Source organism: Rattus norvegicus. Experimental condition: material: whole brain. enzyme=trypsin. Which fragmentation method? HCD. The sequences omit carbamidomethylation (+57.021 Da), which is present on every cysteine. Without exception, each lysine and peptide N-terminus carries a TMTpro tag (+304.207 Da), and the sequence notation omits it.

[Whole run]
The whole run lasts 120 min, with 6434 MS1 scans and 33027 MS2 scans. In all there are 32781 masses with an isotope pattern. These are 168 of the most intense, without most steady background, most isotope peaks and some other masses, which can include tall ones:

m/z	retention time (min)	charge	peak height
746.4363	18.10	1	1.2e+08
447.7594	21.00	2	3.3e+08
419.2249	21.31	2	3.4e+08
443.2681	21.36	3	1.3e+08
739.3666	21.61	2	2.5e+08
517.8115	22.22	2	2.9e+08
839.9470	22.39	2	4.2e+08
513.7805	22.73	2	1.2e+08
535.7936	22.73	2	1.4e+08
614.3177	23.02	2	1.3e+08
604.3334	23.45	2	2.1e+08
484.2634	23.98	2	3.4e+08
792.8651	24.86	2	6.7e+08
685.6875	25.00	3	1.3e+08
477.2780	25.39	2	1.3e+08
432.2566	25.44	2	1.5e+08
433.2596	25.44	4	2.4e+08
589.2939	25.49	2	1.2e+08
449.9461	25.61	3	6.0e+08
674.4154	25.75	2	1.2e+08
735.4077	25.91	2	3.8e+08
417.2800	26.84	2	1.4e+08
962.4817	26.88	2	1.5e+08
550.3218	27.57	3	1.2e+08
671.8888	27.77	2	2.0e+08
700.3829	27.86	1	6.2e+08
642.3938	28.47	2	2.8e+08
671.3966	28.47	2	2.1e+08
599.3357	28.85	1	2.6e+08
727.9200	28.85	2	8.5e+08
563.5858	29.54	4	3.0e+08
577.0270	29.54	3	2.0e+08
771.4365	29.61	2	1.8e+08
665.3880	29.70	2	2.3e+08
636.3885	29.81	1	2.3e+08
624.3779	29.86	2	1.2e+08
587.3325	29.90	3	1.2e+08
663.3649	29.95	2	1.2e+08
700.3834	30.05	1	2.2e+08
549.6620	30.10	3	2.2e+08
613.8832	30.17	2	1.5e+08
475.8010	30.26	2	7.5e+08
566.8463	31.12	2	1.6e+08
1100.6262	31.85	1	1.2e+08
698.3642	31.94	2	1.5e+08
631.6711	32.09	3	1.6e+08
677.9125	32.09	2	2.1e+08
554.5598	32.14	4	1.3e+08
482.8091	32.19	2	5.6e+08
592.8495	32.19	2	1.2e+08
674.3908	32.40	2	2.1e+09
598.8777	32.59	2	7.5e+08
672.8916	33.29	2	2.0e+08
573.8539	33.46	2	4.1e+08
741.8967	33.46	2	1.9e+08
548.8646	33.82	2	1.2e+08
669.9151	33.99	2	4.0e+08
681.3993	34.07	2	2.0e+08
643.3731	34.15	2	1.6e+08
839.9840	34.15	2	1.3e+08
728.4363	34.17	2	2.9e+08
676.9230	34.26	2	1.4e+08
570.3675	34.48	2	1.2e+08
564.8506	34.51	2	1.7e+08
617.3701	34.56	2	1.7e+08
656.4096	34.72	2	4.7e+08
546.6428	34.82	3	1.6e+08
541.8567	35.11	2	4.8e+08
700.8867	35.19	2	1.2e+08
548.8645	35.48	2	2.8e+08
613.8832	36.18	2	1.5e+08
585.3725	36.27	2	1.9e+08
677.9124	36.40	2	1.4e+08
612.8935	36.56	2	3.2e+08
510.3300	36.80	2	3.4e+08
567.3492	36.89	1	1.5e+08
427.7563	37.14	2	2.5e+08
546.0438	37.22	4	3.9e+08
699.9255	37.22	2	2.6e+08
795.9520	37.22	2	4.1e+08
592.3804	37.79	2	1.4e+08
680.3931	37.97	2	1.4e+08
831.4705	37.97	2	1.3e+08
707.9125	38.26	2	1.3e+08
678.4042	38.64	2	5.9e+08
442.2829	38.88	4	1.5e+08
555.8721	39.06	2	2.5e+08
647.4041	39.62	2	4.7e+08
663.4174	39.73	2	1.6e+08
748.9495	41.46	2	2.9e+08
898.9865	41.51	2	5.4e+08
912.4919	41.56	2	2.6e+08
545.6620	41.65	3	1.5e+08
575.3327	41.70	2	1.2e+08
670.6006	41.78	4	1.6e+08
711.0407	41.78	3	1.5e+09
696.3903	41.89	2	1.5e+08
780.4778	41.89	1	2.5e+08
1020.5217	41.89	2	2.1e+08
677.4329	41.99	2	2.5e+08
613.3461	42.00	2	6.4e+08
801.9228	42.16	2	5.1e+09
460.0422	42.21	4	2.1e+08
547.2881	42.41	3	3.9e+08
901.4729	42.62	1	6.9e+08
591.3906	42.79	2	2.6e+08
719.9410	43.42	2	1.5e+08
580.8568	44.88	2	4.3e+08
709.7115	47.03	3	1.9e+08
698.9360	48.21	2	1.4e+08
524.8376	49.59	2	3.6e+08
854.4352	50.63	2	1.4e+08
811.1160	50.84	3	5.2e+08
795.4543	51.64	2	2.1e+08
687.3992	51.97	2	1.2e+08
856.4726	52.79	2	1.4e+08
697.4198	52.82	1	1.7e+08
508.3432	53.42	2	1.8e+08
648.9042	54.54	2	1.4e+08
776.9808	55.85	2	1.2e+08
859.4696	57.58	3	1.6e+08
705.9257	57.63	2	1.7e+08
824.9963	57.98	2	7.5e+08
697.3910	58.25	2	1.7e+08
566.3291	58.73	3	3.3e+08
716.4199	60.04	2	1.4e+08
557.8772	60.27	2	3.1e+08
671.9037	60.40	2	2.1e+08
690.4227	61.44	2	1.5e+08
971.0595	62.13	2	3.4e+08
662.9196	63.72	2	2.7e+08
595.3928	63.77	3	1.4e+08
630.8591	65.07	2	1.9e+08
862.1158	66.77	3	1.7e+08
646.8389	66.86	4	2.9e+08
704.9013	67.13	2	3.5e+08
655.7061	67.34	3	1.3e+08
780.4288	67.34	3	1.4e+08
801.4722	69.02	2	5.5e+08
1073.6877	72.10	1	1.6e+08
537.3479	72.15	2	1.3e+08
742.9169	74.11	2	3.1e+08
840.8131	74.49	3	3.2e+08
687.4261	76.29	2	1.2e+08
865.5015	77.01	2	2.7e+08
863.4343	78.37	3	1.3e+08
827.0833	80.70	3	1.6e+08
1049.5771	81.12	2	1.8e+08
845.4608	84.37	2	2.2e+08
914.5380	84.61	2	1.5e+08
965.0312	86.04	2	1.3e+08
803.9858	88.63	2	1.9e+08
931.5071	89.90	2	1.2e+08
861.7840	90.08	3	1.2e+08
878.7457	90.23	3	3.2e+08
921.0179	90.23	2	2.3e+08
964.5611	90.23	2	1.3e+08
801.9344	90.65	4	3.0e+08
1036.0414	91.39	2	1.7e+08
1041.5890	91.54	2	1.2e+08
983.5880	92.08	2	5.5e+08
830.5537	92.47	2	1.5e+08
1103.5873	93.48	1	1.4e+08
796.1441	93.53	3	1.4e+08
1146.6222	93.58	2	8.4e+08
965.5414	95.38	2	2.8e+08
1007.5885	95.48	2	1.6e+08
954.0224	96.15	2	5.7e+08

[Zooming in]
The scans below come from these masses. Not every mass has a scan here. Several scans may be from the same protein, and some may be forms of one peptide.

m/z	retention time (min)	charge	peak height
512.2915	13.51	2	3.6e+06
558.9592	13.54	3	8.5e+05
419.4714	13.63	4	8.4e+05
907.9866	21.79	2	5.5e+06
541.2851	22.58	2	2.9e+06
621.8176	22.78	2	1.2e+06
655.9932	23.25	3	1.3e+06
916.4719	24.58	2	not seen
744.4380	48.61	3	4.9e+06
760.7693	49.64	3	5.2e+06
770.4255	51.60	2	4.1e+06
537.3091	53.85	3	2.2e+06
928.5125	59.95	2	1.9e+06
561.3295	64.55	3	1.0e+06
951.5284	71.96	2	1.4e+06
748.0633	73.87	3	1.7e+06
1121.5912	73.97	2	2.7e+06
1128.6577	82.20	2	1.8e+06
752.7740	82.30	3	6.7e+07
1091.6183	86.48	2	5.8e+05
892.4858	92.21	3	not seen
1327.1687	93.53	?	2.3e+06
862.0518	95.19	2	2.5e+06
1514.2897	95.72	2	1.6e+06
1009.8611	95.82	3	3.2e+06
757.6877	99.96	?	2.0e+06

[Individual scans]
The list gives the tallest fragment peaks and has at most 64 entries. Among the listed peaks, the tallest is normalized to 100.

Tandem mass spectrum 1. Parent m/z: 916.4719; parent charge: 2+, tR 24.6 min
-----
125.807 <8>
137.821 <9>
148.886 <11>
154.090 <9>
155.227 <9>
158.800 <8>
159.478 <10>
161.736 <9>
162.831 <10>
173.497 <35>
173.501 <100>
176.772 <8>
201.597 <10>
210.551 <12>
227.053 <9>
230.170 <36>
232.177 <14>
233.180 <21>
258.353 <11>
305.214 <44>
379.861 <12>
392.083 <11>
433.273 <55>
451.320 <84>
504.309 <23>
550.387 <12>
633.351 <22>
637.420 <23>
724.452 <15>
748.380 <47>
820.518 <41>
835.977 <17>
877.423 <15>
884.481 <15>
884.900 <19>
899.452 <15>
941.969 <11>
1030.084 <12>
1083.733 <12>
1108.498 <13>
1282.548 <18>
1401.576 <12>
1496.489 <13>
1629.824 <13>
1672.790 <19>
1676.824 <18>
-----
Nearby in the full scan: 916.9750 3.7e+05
Peptide call: QAEDEACSSVK (confident)
From: Mitoguardin 1 (Miga1, A0A0G2K2T2)
Peak labels:
- tag ion, 305.214
- b(1), 433.273
- y(1), 451.320
- b(2), 504.309
- y(2), 550.387
- b(3), 633.351
- y(3), 637.420
- y(4), 724.452
- b(4), 748.380
- b(5), 877.423
- y(5), 884.481
- b(7), 1108.498
- b(9), 1282.548

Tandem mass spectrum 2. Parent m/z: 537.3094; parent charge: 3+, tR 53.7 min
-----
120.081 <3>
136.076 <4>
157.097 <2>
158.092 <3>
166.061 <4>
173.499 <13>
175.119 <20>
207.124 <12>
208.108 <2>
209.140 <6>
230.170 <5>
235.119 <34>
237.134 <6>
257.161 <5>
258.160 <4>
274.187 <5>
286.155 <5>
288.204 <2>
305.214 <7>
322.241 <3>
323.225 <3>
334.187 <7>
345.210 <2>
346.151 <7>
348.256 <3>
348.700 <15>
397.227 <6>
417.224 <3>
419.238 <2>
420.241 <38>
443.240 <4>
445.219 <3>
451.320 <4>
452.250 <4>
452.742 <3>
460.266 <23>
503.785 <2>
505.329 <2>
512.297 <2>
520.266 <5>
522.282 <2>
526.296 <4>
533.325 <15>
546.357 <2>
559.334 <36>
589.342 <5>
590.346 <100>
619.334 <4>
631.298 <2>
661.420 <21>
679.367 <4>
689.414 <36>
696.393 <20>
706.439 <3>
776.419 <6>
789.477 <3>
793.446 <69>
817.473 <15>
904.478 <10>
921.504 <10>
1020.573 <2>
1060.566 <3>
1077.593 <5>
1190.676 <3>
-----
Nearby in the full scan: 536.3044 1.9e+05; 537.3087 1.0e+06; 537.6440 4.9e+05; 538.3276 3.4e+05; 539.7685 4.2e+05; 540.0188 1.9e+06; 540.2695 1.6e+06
Peptide call: DIGVQPHVWVR (confident)
From: Diacylglycerol kinase alpha (Dgka, P51556)
Peak labels:
- int(GV), 157.097
- y(1)-NH3, 158.092
- y(1), 175.119
- int(PH-CO), 207.124
- int(HV-CO), 209.140
- int(PH), 235.119
- int(HV), 237.134
- y(2)-NH3, 257.161
- int(VW-CO), 258.160
- y(2), 274.187
- int(VW), 286.155
- tag ion, 305.214
- int(PHV), 334.187
- y(5)^2, 348.700
- y(6)^2, 397.227
- b(1), 420.241
- y(3)-NH3, 443.240
- y(7)-NH3^2, 452.742
- y(3), 460.266
- a(2), 505.329
- int(PHVW), 520.266
- int(HVWV), 522.282
- b(7)^2, 526.296
- b(2), 533.325
- y(4), 559.334
- b(3), 590.346
- int(PHVWV), 619.334
- a(4), 661.420
- y(5)-NH3, 679.367
- b(4), 689.414
- y(5), 696.393
- y(6)-NH3, 776.419
- a(5), 789.477
- y(6), 793.446
- b(5), 817.473
- y(7)-NH3, 904.478
- y(7), 921.504
- y(8), 1020.573
- y(9)-NH3, 1060.566
- y(9), 1077.593
- y(10), 1190.676

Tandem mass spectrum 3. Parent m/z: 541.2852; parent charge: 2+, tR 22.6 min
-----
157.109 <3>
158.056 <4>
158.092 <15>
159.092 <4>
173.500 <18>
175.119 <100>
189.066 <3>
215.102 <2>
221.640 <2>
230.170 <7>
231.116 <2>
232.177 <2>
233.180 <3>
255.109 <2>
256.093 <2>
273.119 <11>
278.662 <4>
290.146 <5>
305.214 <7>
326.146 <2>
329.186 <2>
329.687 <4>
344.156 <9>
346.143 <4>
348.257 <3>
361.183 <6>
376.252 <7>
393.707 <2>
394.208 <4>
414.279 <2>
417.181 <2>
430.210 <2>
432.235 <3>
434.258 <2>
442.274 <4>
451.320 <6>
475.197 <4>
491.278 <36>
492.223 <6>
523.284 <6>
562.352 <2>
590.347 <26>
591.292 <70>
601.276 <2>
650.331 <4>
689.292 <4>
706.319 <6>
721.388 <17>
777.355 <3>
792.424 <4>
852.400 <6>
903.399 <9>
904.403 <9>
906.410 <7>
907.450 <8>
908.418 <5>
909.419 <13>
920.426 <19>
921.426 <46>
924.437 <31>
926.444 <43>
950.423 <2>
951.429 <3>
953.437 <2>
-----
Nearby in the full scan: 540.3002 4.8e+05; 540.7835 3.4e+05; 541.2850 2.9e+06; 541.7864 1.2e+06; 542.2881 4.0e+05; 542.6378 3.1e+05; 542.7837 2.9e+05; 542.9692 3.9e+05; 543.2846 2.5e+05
Peptide call: ADVMADR (confident)
From: Sirtuin 3 (Sirt3, A0A8I5XWT5)
Peak labels:
- y(1)-H2O, 157.109
- y(1)-NH3, 158.092
- y(1), 175.119
- int(DV), 215.102
- int(VM), 231.116
- y(2)-NH3, 273.119
- y(2), 290.146
- tag ion, 305.214
- y(3)-NH3, 344.156
- int(DVM), 346.143
- a(1), 348.257
- y(3), 361.183
- b(1), 376.252
- int(DVMA), 417.181
- y(4)-NH3, 475.197
- b(2), 491.278
- y(4), 492.223
- a(3), 562.352
- b(3), 590.347
- y(5), 591.292
- y(6)-NH3, 689.292
- y(6), 706.319
- b(4), 721.388
- b(5), 792.424
- b(6), 907.450

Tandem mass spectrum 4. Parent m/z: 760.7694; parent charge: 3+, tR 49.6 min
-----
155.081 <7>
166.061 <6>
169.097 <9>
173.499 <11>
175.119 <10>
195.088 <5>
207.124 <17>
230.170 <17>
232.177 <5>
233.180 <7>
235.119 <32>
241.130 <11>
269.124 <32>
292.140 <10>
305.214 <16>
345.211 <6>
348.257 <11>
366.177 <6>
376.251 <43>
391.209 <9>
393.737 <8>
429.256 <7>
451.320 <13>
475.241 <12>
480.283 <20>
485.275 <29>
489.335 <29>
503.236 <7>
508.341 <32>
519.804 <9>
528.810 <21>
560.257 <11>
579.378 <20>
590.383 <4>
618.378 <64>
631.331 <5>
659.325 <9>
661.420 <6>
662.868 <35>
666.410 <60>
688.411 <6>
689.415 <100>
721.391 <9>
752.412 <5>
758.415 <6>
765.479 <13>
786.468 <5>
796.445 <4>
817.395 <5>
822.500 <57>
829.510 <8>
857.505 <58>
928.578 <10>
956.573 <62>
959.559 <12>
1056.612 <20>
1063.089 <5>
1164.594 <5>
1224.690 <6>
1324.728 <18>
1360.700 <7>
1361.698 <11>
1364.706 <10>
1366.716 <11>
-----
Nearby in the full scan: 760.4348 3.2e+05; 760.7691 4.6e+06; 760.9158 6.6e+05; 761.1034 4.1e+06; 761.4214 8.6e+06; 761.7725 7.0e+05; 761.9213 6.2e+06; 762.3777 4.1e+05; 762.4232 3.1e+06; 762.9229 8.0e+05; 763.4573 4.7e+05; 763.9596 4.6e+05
Peptide call: AIEAPAVPGNPHGVSAGK (confident)
From: Breast carcinoma-amplified sequence 1 homolog (Bcas1, Q3ZB98)
Peak labels:
- int(PG), 155.081
- int(AP), 169.097
- int(HG), 195.088
- int(PH-CO), 207.124
- int(PH), 235.119
- int(PGN), 269.124
- int(PHG), 292.140
- tag ion, 305.214
- a(1), 348.257
- int(PGNP), 366.177
- b(1), 376.251
- int(PHGV), 391.209
- y(1), 451.320
- y(7)^2, 480.283
- b(2), 489.335
- int(PGNPH), 503.236
- y(2), 508.341
- y(8)-H2O^2, 519.804
- y(8)^2, 528.810
- int(PGNPHG), 560.257
- y(3), 579.378
- a(3), 590.383
- b(3), 618.378
- a(4), 661.420
- y(11)^2, 662.868
- y(4), 666.410
- b(4), 689.415
- b(12)-NH3^2, 721.391
- b(13)^2, 758.415
- y(5), 765.479
- b(5), 786.468
- y(14)^2, 796.445
- y(6), 822.500
- a(6), 829.510
- b(6), 857.505
- a(7), 928.578
- b(7), 956.573
- y(7), 959.559
- y(8), 1056.612
- b(10), 1224.690
- y(11), 1324.728

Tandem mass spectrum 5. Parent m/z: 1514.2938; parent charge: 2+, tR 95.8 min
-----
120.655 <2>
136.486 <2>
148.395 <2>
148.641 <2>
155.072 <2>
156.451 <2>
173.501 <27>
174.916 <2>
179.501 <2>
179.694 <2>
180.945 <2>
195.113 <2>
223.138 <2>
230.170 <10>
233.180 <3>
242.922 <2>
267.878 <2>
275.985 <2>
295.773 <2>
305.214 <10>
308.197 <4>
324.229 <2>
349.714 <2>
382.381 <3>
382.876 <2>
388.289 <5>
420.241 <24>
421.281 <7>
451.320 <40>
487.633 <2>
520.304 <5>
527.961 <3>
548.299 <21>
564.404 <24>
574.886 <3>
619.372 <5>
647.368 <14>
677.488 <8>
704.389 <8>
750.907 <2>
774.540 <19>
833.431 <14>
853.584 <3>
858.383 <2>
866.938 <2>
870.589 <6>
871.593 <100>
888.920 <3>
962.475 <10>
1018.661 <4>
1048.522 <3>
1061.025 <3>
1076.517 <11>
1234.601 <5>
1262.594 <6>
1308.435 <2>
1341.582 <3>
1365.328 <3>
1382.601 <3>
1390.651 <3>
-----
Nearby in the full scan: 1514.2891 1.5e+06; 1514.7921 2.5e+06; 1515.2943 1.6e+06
Peptide call: DQVGEENWQQFSEQFPPLLK (confident)
From: Transportin 2 (Tnpo2, D3ZER6)
Peak labels:
- int(PP), 195.113
- tag ion, 305.214
- int(PPL), 308.197
- int(PLL), 324.229
- b(1), 420.241
- int(PPLL), 421.281
- y(1), 451.320
- a(2), 520.304
- b(2), 548.299
- y(2), 564.404
- a(3), 619.372
- b(3), 647.368
- y(3), 677.488
- b(4), 704.389
- y(4), 774.540
- b(5), 833.431
- y(5), 871.593
- b(6), 962.475
- y(6), 1018.661
- a(7), 1048.522
- b(7), 1076.517
- a(8), 1234.601
- b(8), 1262.594
- b(9), 1390.651

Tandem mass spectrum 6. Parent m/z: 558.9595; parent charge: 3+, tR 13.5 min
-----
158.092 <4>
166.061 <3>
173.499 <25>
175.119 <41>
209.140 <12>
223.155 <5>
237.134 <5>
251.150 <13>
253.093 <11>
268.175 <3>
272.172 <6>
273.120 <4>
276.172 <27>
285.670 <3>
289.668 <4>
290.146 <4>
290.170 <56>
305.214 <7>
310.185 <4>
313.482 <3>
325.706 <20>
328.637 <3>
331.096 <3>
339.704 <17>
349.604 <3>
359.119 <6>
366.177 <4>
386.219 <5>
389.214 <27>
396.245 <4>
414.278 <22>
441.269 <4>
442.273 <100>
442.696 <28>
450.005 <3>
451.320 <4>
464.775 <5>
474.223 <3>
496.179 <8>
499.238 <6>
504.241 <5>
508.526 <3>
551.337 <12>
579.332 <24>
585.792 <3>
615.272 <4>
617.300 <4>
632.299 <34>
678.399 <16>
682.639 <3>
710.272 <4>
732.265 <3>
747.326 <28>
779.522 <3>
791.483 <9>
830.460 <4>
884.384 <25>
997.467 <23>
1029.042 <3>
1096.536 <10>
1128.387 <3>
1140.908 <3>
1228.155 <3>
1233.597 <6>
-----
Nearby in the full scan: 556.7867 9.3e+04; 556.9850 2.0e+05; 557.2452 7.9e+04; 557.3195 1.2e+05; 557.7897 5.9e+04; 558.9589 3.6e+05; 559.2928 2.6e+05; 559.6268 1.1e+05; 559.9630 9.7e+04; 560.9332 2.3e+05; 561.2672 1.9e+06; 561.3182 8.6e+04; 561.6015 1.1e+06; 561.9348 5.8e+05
Peptide call: HHVLHDQDVDR (confident)
From: 2-oxoglutarate dehydrogenase-like, mitochondrial (Ogdhl, D3ZQD3)
Peak labels:
- y(1)-NH3, 158.092
- y(1), 175.119
- int(HV-CO), 209.140
- int(LH-CO), 223.155
- int(HV), 237.134
- int(LH), 251.150
- int(HD), 253.093
- y(2)-NH3, 273.120
- y(2), 290.146
- b(2)^2, 290.170
- tag ion, 305.214
- b(3)^2, 339.704
- int(DQD), 359.119
- int(LHD), 366.177
- y(3), 389.214
- b(4)^2, 396.245
- a(1), 414.278
- b(1), 442.273
- y(7)^2, 442.696
- b(5)^2, 464.775
- int(HDQD), 496.179
- y(8)^2, 499.238
- y(4), 504.241
- a(2), 551.337
- b(2), 579.332
- y(5)-NH3, 615.272
- y(10)^2, 617.300
- y(5), 632.299
- b(3), 678.399
- y(6), 747.326
- b(4), 791.483
- y(7), 884.384
- y(8), 997.467
- y(9), 1096.536
- y(10), 1233.597

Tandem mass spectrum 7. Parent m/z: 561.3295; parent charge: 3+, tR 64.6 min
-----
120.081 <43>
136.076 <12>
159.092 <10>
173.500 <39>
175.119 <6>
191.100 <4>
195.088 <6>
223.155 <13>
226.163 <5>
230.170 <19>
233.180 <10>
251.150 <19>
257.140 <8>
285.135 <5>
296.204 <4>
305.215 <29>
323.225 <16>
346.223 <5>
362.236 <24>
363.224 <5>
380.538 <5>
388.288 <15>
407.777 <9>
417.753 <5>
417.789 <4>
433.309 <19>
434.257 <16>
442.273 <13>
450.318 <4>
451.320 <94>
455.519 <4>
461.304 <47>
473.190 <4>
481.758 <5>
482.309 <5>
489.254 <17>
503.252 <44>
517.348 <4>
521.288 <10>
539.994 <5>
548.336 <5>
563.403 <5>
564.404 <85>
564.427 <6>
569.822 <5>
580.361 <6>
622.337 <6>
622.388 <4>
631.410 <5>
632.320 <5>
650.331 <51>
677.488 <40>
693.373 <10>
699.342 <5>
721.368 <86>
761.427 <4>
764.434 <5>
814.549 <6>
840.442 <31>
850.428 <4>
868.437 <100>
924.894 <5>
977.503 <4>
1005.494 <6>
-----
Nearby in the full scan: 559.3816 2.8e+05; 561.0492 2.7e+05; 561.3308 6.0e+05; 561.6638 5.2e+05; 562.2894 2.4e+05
Peptide call: ESEAFHLIK (confident)
From: Golgin subfamily A member 1 (Golga1, A6JEW1)
Peak labels:
- Imm-F, 120.081
- int(HL-CO), 223.155
- y(1)^2, 226.163
- int(HL), 251.150
- int(FH-CO), 257.140
- int(FH), 285.135
- tag ion, 305.215
- y(4)^2, 407.777
- y(1)-H2O, 433.309
- b(1), 434.257
- y(1), 451.320
- b(6)^2, 503.252
- b(2), 521.288
- y(2), 564.404
- a(3), 622.337
- b(3)-H2O, 632.320
- b(3), 650.331
- y(3), 677.488
- a(4), 693.373
- b(4), 721.368
- y(4), 814.549
- a(5), 840.442
- b(5)-H2O, 850.428
- b(5), 868.437
- a(6), 977.503
- b(6), 1005.494

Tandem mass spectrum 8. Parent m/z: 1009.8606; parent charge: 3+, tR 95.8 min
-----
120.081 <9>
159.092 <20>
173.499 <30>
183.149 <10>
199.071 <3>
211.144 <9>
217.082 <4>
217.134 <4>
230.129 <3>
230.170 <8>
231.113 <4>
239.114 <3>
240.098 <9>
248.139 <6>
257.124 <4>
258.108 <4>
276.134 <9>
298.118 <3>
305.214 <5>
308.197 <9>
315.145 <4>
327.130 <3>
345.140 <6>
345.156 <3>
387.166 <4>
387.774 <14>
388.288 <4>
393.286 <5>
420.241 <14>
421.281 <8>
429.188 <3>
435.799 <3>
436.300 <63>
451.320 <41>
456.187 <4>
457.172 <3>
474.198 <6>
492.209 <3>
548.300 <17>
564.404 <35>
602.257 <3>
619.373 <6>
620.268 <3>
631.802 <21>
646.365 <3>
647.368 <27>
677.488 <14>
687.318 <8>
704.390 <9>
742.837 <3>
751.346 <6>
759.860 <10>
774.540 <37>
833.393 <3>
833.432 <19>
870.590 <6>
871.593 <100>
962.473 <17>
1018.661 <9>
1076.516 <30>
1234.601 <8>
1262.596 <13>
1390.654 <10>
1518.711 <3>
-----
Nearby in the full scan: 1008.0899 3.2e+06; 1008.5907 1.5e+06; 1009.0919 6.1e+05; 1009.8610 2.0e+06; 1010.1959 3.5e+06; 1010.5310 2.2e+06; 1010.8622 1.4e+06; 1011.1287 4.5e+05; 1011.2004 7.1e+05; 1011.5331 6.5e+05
The same neutral mass as scan 5, at another charge and at about the same time. Recurring here: that scan's b(8), b(9), y(1), y(2), y(3), y(4), y(5) and y(6).
Peptide call: DQVGEENWQQFSEQFPPLLK (confident)
From: Transportin 2 (Tnpo2, D3ZER6)
Peak labels:
- Imm-F, 120.081
- Imm-W, 159.092
- int(PL-CO), 183.149
- int(SE-H2O), 199.071
- int(PL), 211.144
- int(SE), 217.082
- int(EQ-H2O), 240.098
- int(QF-CO), 248.139
- int(QQ), 257.124
- int(EQ), 258.108
- int(QF), 276.134
- tag ion, 305.214
- int(PPL), 308.197
- int(WQ), 315.145
- int(SEQ-H2O), 327.130
- int(SEQ), 345.140
- y(4)^2, 387.774
- b(1), 420.241
- int(PPLL), 421.281
- int(NWQ), 429.188
- y(5)^2, 436.300
- y(1), 451.320
- int(QFSE), 492.209
- b(2), 548.300
- y(2), 564.404
- a(3), 619.373
- b(3), 647.368
- y(3), 677.488
- b(4), 704.390
- y(4), 774.540
- b(5), 833.432
- y(5), 871.593
- b(6), 962.473
- y(6), 1018.661
- b(7), 1076.516
- a(8), 1234.601
- b(8), 1262.596
- b(9), 1390.654
- b(10), 1518.711

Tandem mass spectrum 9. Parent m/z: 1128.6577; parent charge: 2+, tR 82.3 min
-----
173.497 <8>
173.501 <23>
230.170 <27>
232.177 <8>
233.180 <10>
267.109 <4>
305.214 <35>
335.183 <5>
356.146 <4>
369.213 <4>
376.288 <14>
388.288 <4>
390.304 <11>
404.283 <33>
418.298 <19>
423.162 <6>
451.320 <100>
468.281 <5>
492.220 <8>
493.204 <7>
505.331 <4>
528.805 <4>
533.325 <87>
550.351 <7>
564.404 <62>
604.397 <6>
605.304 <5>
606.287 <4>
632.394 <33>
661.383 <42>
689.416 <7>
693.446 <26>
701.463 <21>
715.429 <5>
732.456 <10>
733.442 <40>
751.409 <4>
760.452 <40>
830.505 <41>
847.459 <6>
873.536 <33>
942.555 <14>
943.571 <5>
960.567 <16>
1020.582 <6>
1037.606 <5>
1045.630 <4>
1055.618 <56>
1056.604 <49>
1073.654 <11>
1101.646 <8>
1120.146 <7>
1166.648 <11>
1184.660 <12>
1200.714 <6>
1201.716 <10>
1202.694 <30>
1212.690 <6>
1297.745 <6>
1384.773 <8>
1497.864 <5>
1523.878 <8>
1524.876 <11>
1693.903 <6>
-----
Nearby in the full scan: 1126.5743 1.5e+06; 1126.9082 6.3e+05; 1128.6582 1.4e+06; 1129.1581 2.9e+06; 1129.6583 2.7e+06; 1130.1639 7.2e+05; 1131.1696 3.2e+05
Peptide call: LDVTPLTGVPEEHIK (confident)
From: NADH dehydrogenase [ubiquinone] iron-sulfur protein 4, mitochondrial (Ndufs4, Q5XIF3)
Peak labels:
- int(EH), 267.109
- tag ion, 305.214
- int(PEE), 356.146
- int(PLTG), 369.213
- a(1), 390.304
- b(1), 418.298
- y(1), 451.320
- int(PLTGV), 468.281
- int(PEEH), 493.204
- a(2), 505.331
- b(2), 533.325
- y(2), 564.404
- a(3), 604.397
- int(PEEHI), 606.287
- b(3), 632.394
- y(3), 701.463
- b(4)-H2O, 715.429
- b(4), 733.442
- b(6), 943.571
- y(6), 1056.604
- a(8), 1073.654
- b(8), 1101.646
- precursor-NH3^2, 1120.146
- b(9), 1200.714
- y(8), 1212.690
- y(11), 1523.878
- y(11) isotope, 1524.876

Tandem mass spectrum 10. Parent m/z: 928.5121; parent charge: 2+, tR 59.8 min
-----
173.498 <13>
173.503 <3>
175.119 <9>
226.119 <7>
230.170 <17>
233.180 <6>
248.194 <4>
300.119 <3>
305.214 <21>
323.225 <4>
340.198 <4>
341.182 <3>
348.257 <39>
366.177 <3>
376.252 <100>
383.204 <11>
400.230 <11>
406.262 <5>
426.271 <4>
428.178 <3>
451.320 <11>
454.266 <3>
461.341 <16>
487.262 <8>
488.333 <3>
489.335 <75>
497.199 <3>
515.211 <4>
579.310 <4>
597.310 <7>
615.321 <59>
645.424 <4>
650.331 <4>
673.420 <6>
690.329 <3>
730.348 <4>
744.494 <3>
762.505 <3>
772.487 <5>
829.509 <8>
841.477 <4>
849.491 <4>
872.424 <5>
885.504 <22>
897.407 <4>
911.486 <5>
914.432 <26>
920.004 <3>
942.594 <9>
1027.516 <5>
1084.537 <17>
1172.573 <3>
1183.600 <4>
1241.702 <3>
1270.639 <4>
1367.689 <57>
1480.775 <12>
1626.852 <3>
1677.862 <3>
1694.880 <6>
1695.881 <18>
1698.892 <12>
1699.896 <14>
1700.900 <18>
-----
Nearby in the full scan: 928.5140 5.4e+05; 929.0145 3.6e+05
Peptide call: ALPSVGLPSDQSPQR (confident)
From: Anion exchange protein 3 (Slc4a3, P23348)
Peak labels:
- y(1), 175.119
- int(PQ), 226.119
- int(PSD), 300.119
- tag ion, 305.214
- int(PSVG), 341.182
- a(1), 348.257
- b(1), 376.252
- y(3)-NH3, 383.204
- y(3), 400.230
- int(PSDQ), 428.178
- int(PSVGL), 454.266
- a(2), 461.341
- y(4), 487.262
- b(2), 489.335
- int(PSDQS), 515.211
- y(5)-H2O, 597.310
- y(5), 615.321
- a(4), 645.424
- b(4), 673.420
- y(6), 730.348
- a(5), 744.494
- b(5), 772.487
- b(6), 829.509
- y(8)-NH3, 897.407
- y(8), 914.432
- precursor-NH3^2, 920.004
- b(7), 942.594
- y(9), 1027.516
- y(10), 1084.537
- y(11), 1183.600
- b(10), 1241.702
- y(12), 1270.639
- y(13), 1367.689
- y(14), 1480.775

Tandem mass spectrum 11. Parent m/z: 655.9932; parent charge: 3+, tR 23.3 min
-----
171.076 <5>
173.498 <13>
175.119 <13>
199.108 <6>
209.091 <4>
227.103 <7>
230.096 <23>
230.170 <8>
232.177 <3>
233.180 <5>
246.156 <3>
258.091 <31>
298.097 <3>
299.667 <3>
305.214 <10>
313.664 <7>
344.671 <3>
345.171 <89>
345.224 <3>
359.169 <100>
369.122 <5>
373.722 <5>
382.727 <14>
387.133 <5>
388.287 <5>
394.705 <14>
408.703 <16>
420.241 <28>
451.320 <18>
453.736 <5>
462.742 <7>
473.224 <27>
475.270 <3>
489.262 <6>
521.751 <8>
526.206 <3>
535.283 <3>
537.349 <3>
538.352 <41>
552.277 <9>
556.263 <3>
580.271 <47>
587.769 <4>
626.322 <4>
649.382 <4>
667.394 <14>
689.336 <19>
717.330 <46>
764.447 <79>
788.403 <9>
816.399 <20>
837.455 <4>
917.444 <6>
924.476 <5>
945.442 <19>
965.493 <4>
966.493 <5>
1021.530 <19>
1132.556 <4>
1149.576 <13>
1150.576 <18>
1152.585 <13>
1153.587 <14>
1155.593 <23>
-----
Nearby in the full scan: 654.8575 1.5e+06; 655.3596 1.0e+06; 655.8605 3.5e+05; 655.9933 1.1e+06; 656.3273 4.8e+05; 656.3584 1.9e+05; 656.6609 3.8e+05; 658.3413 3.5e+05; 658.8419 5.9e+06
Peptide call: DCHVEPCPESK (confident)
From: Endoplasmic reticulum oxidoreductase 1 beta (Ero1b, A0A8I6A3H1)
Peak labels:
- int(EP-CO), 199.108
- int(EP-H2O), 209.091
- int(EP), 227.103
- int(PC-CO), 230.096
- int(PC), 258.091
- int(CH), 298.097
- tag ion, 305.214
- b(3)^2, 359.169
- int(EPC-H2O), 369.122
- y(4)-H2O^2, 373.722
- y(4)^2, 382.727
- int(EPC), 387.133
- b(4)^2, 408.703
- b(1), 420.241
- y(1), 451.320
- y(5)-H2O^2, 453.736
- y(5)^2, 462.742
- b(5)^2, 473.224
- b(6)^2, 521.751
- int(CHVE), 526.206
- y(2), 538.352
- a(2), 552.277
- b(2), 580.271
- y(3)-H2O, 649.382
- y(3), 667.394
- a(3), 689.336
- b(3), 717.330
- y(4), 764.447
- a(4), 788.403
- b(4), 816.399
- a(5), 917.444
- y(5), 924.476
- b(5), 945.442
- y(6), 1021.530
- y(7)-H2O, 1132.556
- y(7), 1150.576

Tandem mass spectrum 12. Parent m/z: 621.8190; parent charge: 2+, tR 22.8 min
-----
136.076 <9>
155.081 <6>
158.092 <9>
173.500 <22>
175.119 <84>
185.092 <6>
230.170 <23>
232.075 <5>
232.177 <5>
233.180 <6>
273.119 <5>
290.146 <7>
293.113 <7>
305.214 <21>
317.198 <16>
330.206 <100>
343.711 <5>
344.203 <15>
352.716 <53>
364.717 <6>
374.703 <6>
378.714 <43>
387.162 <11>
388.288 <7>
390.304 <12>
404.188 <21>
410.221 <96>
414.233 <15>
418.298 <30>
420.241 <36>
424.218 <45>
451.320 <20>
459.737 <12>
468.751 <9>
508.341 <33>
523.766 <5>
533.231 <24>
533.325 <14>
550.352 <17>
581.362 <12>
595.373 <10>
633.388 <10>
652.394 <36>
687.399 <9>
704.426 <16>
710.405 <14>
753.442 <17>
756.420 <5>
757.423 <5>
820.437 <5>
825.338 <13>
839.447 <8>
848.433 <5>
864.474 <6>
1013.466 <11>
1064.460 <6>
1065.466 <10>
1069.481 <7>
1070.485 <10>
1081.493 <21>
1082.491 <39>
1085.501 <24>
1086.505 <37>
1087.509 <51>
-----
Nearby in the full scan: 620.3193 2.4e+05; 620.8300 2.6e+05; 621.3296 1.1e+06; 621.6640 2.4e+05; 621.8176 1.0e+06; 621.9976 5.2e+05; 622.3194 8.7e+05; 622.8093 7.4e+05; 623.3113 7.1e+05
Peptide call: IYEENDR (confident)
From: Secretogranin-3 (Scg3, P47868)
Peak labels:
- Imm-Y, 136.076
- y(1)-NH3, 158.092
- y(1), 175.119
- y(2)-NH3, 273.119
- y(2), 290.146
- tag ion, 305.214
- y(3)-NH3, 387.162
- a(1), 390.304
- y(3), 404.188
- b(1), 418.298
- y(4), 533.231
- b(2), 581.362
- b(3), 710.405
- y(6), 825.338
- b(4), 839.447

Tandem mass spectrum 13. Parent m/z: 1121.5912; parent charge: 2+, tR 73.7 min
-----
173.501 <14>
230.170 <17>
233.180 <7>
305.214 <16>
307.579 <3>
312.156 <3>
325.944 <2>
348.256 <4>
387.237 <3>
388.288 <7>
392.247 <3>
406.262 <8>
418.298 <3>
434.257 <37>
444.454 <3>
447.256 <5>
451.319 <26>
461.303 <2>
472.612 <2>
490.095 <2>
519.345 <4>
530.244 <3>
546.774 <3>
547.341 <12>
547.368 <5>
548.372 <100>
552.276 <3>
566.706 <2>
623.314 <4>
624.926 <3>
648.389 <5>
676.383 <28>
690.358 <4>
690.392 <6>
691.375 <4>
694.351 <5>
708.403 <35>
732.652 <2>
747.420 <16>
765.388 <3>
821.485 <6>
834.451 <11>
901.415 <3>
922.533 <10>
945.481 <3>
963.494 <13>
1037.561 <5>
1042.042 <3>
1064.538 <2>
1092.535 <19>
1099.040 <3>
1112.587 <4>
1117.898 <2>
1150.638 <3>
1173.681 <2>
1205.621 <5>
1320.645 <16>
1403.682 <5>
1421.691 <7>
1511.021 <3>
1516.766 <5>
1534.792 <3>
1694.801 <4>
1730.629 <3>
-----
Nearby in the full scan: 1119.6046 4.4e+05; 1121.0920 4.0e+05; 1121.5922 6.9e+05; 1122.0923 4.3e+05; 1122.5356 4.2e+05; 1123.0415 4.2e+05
Peptide call: ELEASEELDTICPK (confident)
From: Glutaredoxin-3 (Glrx3, Q9JLZ1)
Peak labels:
- tag ion, 305.214
- a(1), 406.262
- b(1), 434.257
- y(1), 451.319
- a(2), 519.345
- b(2), 547.341
- y(2), 548.372
- a(3), 648.389
- b(3), 676.383
- y(3)-H2O, 690.392
- y(3)-NH3, 691.375
- y(3), 708.403
- b(4), 747.420
- y(4), 821.485
- b(5), 834.451
- y(5), 922.533
- b(6)-H2O, 945.481
- b(6), 963.494
- y(6), 1037.561
- a(7), 1064.538
- b(7), 1092.535
- precursor-H2O^2, 1112.587
- y(7), 1150.638
- b(8), 1205.621
- b(9), 1320.645
- b(10)-H2O, 1403.682
- b(10), 1421.691
- b(11)-H2O, 1516.766
- b(12), 1694.801

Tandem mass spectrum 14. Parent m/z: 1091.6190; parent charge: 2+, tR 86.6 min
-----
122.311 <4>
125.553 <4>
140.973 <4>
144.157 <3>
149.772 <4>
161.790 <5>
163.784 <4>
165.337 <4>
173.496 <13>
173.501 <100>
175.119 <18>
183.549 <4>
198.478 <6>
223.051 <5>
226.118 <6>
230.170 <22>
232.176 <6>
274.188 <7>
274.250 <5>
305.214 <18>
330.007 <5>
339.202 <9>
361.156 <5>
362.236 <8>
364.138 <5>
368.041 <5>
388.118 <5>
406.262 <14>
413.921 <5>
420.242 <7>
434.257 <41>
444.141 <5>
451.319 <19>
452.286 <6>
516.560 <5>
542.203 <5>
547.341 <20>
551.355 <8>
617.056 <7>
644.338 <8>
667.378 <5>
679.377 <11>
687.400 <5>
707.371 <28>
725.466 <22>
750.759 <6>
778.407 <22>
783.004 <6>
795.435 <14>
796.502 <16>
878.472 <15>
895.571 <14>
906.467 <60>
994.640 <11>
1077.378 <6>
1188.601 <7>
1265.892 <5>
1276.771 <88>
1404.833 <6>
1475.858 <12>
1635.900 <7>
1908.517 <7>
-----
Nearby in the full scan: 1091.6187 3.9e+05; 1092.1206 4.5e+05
Peptide call: ELCAQPGQVVAPGALLVR (confident)
From: RNA polymerase II subunit A C-terminal domain phosphatase (Ctdp1, A0A0G2K0J7)
Peak labels:
- y(1), 175.119
- int(QP), 226.118
- y(2), 274.188
- tag ion, 305.214
- int(PGAL), 339.202
- a(1), 406.262
- b(1), 434.257
- int(PGALL), 452.286
- b(2), 547.341
- int(PGALLV), 551.355
- a(3), 679.377
- b(3), 707.371
- y(7), 725.466
- b(4), 778.407
- y(8), 796.502
- a(5), 878.472
- y(9), 895.571
- b(5), 906.467
- y(10), 994.640
- b(8), 1188.601
- y(13), 1276.771
- y(14), 1404.833
- y(15), 1475.858
- y(16), 1635.900

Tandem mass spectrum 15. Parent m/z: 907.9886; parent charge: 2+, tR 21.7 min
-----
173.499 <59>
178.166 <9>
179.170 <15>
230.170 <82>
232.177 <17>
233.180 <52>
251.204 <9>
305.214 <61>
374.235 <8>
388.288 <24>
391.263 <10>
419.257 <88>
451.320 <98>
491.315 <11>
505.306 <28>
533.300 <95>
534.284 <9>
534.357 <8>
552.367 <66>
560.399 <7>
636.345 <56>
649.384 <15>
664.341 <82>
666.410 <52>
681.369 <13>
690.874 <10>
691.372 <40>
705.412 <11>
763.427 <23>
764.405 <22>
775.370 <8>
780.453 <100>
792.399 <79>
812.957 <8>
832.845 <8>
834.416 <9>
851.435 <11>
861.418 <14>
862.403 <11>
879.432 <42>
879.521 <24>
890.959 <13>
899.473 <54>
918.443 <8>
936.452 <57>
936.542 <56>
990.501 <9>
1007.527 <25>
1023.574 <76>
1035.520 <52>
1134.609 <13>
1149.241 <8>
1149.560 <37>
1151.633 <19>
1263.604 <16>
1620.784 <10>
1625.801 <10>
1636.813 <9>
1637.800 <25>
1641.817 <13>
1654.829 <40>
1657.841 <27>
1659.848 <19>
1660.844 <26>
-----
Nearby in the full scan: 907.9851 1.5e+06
Peptide call: NNMQSGVNNTK (confident)
From: NADH dehydrogenase [ubiquinone] iron-sulfur protein 4, mitochondrial (Ndufs4, Q5XIF3)
Peak labels:
- tag ion, 305.214
- a(1), 391.263
- b(1), 419.257
- y(1), 451.320
- a(2), 505.306
- b(2), 533.300
- y(2)-H2O, 534.357
- y(2), 552.367
- a(3), 636.345
- y(3)-NH3, 649.384
- b(3), 664.341
- y(3), 666.410
- y(4)-NH3, 763.427
- a(4), 764.405
- b(4)-NH3, 775.370
- y(4), 780.453
- b(4), 792.399
- a(5), 851.435
- b(5)-H2O, 861.418
- b(5)-NH3, 862.403
- b(5), 879.432
- y(5), 879.521
- precursor-NH3^2, 899.473
- b(6)-H2O, 918.443
- b(6), 936.452
- y(6), 936.542
- a(7), 1007.527
- y(7), 1023.574
- b(7), 1035.520
- y(8)-NH3, 1134.609
- b(8), 1149.560
- y(8), 1151.633
- b(9), 1263.604

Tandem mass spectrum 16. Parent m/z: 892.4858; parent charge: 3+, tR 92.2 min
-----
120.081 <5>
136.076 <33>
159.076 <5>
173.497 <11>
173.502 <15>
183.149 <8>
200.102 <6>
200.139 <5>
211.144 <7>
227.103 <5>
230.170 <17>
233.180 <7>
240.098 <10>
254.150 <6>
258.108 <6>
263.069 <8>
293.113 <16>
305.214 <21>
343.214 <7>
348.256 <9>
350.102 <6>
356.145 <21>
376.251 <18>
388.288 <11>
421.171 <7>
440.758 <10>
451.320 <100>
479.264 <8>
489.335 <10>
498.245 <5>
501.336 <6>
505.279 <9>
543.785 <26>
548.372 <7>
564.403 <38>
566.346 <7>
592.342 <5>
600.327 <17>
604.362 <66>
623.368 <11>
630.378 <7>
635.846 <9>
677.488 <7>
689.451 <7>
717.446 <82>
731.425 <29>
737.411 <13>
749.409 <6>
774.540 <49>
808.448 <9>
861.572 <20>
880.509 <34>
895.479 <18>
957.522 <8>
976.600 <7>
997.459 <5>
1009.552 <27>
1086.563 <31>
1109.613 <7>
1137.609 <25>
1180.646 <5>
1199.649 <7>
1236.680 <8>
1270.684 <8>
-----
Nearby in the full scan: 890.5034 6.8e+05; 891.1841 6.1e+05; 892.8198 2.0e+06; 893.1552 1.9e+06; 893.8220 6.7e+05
Peptide call: AIDIYEQVGTSAM(+15.99)DSPLLK (confident)
From: Alpha-soluble NSF attachment protein (Napa, P54921)
Peak labels:
- Imm-Y, 136.076
- int(GT), 159.076
- int(PL-CO), 183.149
- int(PL), 211.144
- int(EQ-H2O), 240.098
- int(EQ), 258.108
- int(M(+15.99)D), 263.069
- int(YE), 293.113
- tag ion, 305.214
- a(1), 348.256
- int(M(+15.99)DS), 350.102
- b(1), 376.251
- int(YEQ), 421.171
- y(1), 451.320
- b(2), 489.335
- y(2), 564.403
- b(3), 604.362
- y(3), 677.488
- a(4), 689.451
- b(4), 717.446
- y(4), 774.540
- y(5), 861.572
- b(5), 880.509
- y(6), 976.600
- b(6), 1009.552
- a(7), 1109.613
- b(7), 1137.609
- b(8), 1236.680

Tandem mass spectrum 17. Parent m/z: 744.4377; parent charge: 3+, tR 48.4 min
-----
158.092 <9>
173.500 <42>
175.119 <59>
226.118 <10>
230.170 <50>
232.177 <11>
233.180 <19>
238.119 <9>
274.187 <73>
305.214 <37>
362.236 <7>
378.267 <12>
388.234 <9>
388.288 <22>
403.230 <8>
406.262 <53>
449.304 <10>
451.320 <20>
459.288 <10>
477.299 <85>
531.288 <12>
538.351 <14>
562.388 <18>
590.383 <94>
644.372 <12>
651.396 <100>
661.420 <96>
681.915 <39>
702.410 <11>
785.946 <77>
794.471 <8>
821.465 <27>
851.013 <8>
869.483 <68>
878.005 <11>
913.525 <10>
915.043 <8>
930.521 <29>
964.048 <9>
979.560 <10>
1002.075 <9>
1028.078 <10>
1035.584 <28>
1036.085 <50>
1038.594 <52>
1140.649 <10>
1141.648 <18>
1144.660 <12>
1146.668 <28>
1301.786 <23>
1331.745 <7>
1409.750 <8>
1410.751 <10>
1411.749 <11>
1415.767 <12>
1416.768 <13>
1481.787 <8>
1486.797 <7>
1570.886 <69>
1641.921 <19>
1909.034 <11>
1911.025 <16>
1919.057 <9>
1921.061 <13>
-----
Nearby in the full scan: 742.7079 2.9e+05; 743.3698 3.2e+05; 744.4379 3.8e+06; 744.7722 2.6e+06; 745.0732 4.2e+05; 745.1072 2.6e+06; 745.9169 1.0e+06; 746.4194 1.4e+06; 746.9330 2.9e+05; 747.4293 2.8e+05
Peptide call: TAIAPGDKPQIQEVR (confident)
From: Anion exchange protein 3 (Slc4a3, P23348)
Peak labels:
- y(1)-NH3, 158.092
- y(1), 175.119
- int(PQ), 226.118
- y(2), 274.187
- tag ion, 305.214
- a(1), 378.267
- y(3), 403.230
- b(1), 406.262
- a(2), 449.304
- b(2)-H2O, 459.288
- b(2), 477.299
- y(4), 531.288
- a(3), 562.388
- b(3), 590.383
- y(5), 644.372
- y(8)^2, 651.396
- b(4), 661.420
- b(8)^2, 681.915
- int(PGDK), 702.410
- y(11)^2, 785.946
- b(10)^2, 794.471
- y(12)^2, 821.465
- b(11)^2, 851.013
- y(7), 869.483
- y(13)^2, 878.005
- y(14)^2, 913.525
- b(12)^2, 915.043
- b(7), 930.521
- b(13)^2, 979.560
- y(8), 1301.786
- y(11), 1570.886
- y(12), 1641.921

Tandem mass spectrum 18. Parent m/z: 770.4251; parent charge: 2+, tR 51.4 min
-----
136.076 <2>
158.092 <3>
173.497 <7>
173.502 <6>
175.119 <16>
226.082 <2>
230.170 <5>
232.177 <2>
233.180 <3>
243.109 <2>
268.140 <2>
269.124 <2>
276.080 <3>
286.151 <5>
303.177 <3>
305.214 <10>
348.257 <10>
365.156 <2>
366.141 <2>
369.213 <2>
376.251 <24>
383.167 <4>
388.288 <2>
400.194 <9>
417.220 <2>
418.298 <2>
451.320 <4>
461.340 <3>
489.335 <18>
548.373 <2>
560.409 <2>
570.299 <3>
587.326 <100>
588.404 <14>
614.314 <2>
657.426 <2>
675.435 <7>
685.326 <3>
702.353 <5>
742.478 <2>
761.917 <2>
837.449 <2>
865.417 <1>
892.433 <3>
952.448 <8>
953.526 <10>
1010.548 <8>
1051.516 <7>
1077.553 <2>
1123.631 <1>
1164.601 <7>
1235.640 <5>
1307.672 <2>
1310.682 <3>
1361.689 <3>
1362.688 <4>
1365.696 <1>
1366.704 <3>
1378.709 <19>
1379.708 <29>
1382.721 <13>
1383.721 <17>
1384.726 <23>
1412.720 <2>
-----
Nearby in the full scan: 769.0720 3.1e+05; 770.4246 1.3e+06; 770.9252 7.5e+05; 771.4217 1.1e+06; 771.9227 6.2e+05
Peptide call: ALVSYDGLNQR (confident)
From: Mammalian ependymin-related protein 1 (Epdr1, Q5XII0)
Peak labels:
- Imm-Y, 136.076
- y(1)-NH3, 158.092
- y(1), 175.119
- int(NQ), 243.109
- y(2)-NH3, 286.151
- y(2), 303.177
- tag ion, 305.214
- a(1), 348.257
- b(1), 376.251
- y(3)-NH3, 400.194
- y(3), 417.220
- a(2), 461.340
- b(2), 489.335
- a(3), 560.409
- y(5)-NH3, 570.299
- y(5), 587.326
- b(3), 588.404
- b(4)-H2O, 657.426
- b(4), 675.435
- y(6)-NH3, 685.326
- y(6), 702.353
- precursor-NH3^2, 761.917
- y(7), 865.417
- y(8), 952.448
- b(6), 953.526
- b(7), 1010.548
- y(9), 1051.516
- b(8), 1123.631
- y(10), 1164.601

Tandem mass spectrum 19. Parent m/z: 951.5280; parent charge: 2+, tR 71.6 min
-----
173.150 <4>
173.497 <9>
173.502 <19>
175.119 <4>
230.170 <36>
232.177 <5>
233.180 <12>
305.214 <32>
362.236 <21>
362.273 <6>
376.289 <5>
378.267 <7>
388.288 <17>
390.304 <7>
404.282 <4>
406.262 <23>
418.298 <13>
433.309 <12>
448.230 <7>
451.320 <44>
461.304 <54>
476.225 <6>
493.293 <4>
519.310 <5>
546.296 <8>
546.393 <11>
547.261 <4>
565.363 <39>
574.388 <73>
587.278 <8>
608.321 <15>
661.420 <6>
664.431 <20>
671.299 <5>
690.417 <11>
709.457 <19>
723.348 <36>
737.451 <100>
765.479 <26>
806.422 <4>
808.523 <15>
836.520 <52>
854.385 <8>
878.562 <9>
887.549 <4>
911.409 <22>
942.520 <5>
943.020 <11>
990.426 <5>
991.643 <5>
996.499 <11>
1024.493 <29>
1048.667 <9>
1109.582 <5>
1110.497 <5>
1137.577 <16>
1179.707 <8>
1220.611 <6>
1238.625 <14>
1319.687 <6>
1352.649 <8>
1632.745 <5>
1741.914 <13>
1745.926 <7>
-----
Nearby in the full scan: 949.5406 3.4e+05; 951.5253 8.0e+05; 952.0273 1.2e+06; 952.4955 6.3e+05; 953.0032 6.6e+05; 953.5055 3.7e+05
Peptide call: TSDDMGLLTVNK (confident)
From: Bifunctional epoxide hydrolase 2 (Ephx2, P80299)
Peak labels:
- tag ion, 305.214
- a(1), 378.267
- b(1), 406.262
- y(1)-H2O, 433.309
- y(1), 451.320
- b(2), 493.293
- y(2), 565.363
- b(3), 608.321
- y(3), 664.431
- b(4), 723.348
- y(4), 765.479
- b(5), 854.385
- y(5), 878.562
- b(6), 911.409
- precursor-H2O^2, 942.520
- precursor-NH3^2, 943.020
- y(6), 991.643
- a(7), 996.499
- b(7), 1024.493
- y(7), 1048.667
- a(8), 1109.582
- b(8), 1137.577
- y(8), 1179.707
- b(9)-H2O, 1220.611
- b(9), 1238.625
- b(10)-H2O, 1319.687

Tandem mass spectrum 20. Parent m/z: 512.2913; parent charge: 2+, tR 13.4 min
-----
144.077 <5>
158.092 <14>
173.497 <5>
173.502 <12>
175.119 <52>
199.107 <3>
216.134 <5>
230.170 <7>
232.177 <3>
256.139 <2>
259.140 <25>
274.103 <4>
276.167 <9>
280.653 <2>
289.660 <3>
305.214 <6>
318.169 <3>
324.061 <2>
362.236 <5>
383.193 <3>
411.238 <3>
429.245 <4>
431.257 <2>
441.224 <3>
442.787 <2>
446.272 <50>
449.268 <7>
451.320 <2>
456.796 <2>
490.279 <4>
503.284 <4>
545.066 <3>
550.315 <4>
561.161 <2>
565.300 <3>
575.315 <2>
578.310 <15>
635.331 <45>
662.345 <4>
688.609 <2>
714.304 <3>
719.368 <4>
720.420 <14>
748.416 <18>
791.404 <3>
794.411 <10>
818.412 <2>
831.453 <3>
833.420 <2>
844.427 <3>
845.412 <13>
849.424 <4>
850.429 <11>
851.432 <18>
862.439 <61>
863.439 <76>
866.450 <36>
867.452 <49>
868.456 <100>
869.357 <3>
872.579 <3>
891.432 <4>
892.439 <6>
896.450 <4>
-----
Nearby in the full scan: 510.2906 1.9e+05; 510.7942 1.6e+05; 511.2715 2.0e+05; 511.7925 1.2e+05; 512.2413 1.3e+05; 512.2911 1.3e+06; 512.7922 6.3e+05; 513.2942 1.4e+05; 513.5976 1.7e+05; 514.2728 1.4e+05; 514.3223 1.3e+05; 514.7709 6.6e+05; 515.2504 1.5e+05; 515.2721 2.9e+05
Peptide call: GSEGITR (confident)
From: Breast carcinoma-amplified sequence 1 homolog (Bcas1, Q3ZB98)
Peak labels:
- y(1)-NH3, 158.092
- y(1), 175.119
- y(2)-NH3, 259.140
- int(SEG), 274.103
- y(2), 276.167
- tag ion, 305.214
- b(1), 362.236
- y(4)-NH3, 429.245
- b(2)-H2O, 431.257
- y(4), 446.272
- b(2), 449.268
- precursor-H2O^2, 503.284
- a(3), 550.315
- y(5), 575.315
- b(3), 578.310
- b(4), 635.331
- y(6), 662.345
- a(5), 720.420
- b(5), 748.416
- b(6)-H2O, 831.453

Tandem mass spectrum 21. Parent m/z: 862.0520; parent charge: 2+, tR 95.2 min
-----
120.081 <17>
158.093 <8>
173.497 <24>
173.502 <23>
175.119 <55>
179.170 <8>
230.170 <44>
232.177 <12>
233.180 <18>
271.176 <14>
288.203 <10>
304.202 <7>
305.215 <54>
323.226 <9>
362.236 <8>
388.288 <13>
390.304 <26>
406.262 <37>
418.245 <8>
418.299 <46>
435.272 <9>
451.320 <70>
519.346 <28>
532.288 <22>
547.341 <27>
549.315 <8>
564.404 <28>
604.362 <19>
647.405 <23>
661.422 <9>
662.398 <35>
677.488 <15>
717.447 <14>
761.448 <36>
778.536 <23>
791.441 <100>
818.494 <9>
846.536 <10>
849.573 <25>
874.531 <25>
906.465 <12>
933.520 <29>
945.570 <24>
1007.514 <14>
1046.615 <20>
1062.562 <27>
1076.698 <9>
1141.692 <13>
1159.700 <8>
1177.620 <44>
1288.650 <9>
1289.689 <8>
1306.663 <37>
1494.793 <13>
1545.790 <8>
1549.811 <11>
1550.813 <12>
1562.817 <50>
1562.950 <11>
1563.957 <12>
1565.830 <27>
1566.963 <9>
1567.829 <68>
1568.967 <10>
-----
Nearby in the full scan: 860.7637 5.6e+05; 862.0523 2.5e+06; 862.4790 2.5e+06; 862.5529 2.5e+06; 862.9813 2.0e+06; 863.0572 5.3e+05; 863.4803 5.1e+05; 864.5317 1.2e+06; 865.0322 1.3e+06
Peptide call: TLQNIATLLK (confident)
From: Conserved oligomeric Golgi complex subunit 7 (Cog7, Q3T1G7)
Peak labels:
- tag ion, 305.215
- b(1), 406.262
- y(1), 451.320
- b(2), 519.346
- y(2), 564.404
- b(3), 647.405
- y(3), 677.488
- b(4), 761.448
- y(4), 778.536
- a(5), 846.536
- y(5), 849.573
- b(5), 874.531
- b(6), 945.570
- b(7), 1046.615
- y(7), 1076.698
- b(8)-H2O, 1141.692
- b(8), 1159.700
Further peaks fit a co-eluting peptide: LEGLTDEINFLR (2+), giving y(1) 175.119, y(2) 288.203, y(3) 435.272, b(2) 547.341, y(4) 549.315, b(3) 604.362, y(5) 662.398, b(4) 717.447, y(6) 791.441, b(5) 818.494, y(7) 906.465, b(6) 933.520, y(8) 1007.514, b(7) 1062.562, y(10) 1177.620, b(9) 1289.689, y(11) 1306.663

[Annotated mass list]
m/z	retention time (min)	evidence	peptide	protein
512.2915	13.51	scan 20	GSEGITR	Bcas1
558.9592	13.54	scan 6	HHVLHDQDVDR	Ogdhl
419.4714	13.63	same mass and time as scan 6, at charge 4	HHVLHDQDVDR	Ogdhl
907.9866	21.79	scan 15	NNMQSGVNNTK	Ndufs4
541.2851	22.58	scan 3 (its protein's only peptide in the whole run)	ADVMADR	Sirt3 (rests on one peptide)
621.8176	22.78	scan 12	IYEENDR	Scg3
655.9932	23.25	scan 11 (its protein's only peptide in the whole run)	DCHVEPCPESK	Ero1b (rests on one peptide)
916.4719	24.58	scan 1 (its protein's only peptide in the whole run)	QAEDEACSSVK	Miga1 (rests on one peptide)
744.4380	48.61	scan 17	TAIAPGDKPQIQEVR	Slc4a3
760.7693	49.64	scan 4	AIEAPAVPGNPHGVSAGK	Bcas1
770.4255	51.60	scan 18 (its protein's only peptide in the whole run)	ALVSYDGLNQR	Epdr1 (rests on one peptide)
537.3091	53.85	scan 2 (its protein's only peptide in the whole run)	DIGVQPHVWVR	Dgka (rests on one peptide)
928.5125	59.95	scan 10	ALPSVGLPSDQSPQR	Slc4a3
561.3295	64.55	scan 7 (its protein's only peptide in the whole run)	ESEAFHLIK	Golga1 (rests on one peptide)
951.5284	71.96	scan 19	TSDDMGLLTVNK	Ephx2
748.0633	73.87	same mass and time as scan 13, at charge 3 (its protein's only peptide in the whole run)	ELEASEELDTICPK	Glrx3 (rests on one peptide)
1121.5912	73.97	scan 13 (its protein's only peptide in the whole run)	ELEASEELDTICPK	Glrx3 (rests on one peptide)
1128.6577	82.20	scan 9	LDVTPLTGVPEEHIK	Ndufs4
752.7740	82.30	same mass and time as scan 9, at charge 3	LDVTPLTGVPEEHIK	Ndufs4
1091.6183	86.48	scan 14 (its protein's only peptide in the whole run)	ELCAQPGQVVAPGALLVR	Ctdp1 (rests on one peptide)
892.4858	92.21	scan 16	AIDIYEQVGTSAM(+15.99)DSPLLK	Napa
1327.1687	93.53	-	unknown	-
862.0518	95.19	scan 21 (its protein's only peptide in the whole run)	TLQNIATLLK	Cog7 (rests on one peptide)
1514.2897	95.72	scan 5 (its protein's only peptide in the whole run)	DQVGEENWQQFSEQFPPLLK	Tnpo2 (rests on one peptide)
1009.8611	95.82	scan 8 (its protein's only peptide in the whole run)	DQVGEENWQQFSEQFPPLLK	Tnpo2 (rests on one peptide)
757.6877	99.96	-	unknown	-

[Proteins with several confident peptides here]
- Scans 4 and 20: 2 peptides of Breast carcinoma-amplified sequence 1 homolog (Bcas1, Q3ZB98). These scans cover residues 225-242 and 454-460 of its 589 residues.
- Scans 9 and 15: 2 peptides of NADH dehydrogenase [ubiquinone] iron-sulfur protein 4, mitochondrial (Ndufs4, Q5XIF3). These scans cover residues 59-73 and 85-95 of its 175 residues.
- Scans 10 and 17: 2 peptides of Anion exchange protein 3 (Slc4a3, P23348). These scans cover residues 187-201 and 1060-1074 of its 1227 residues.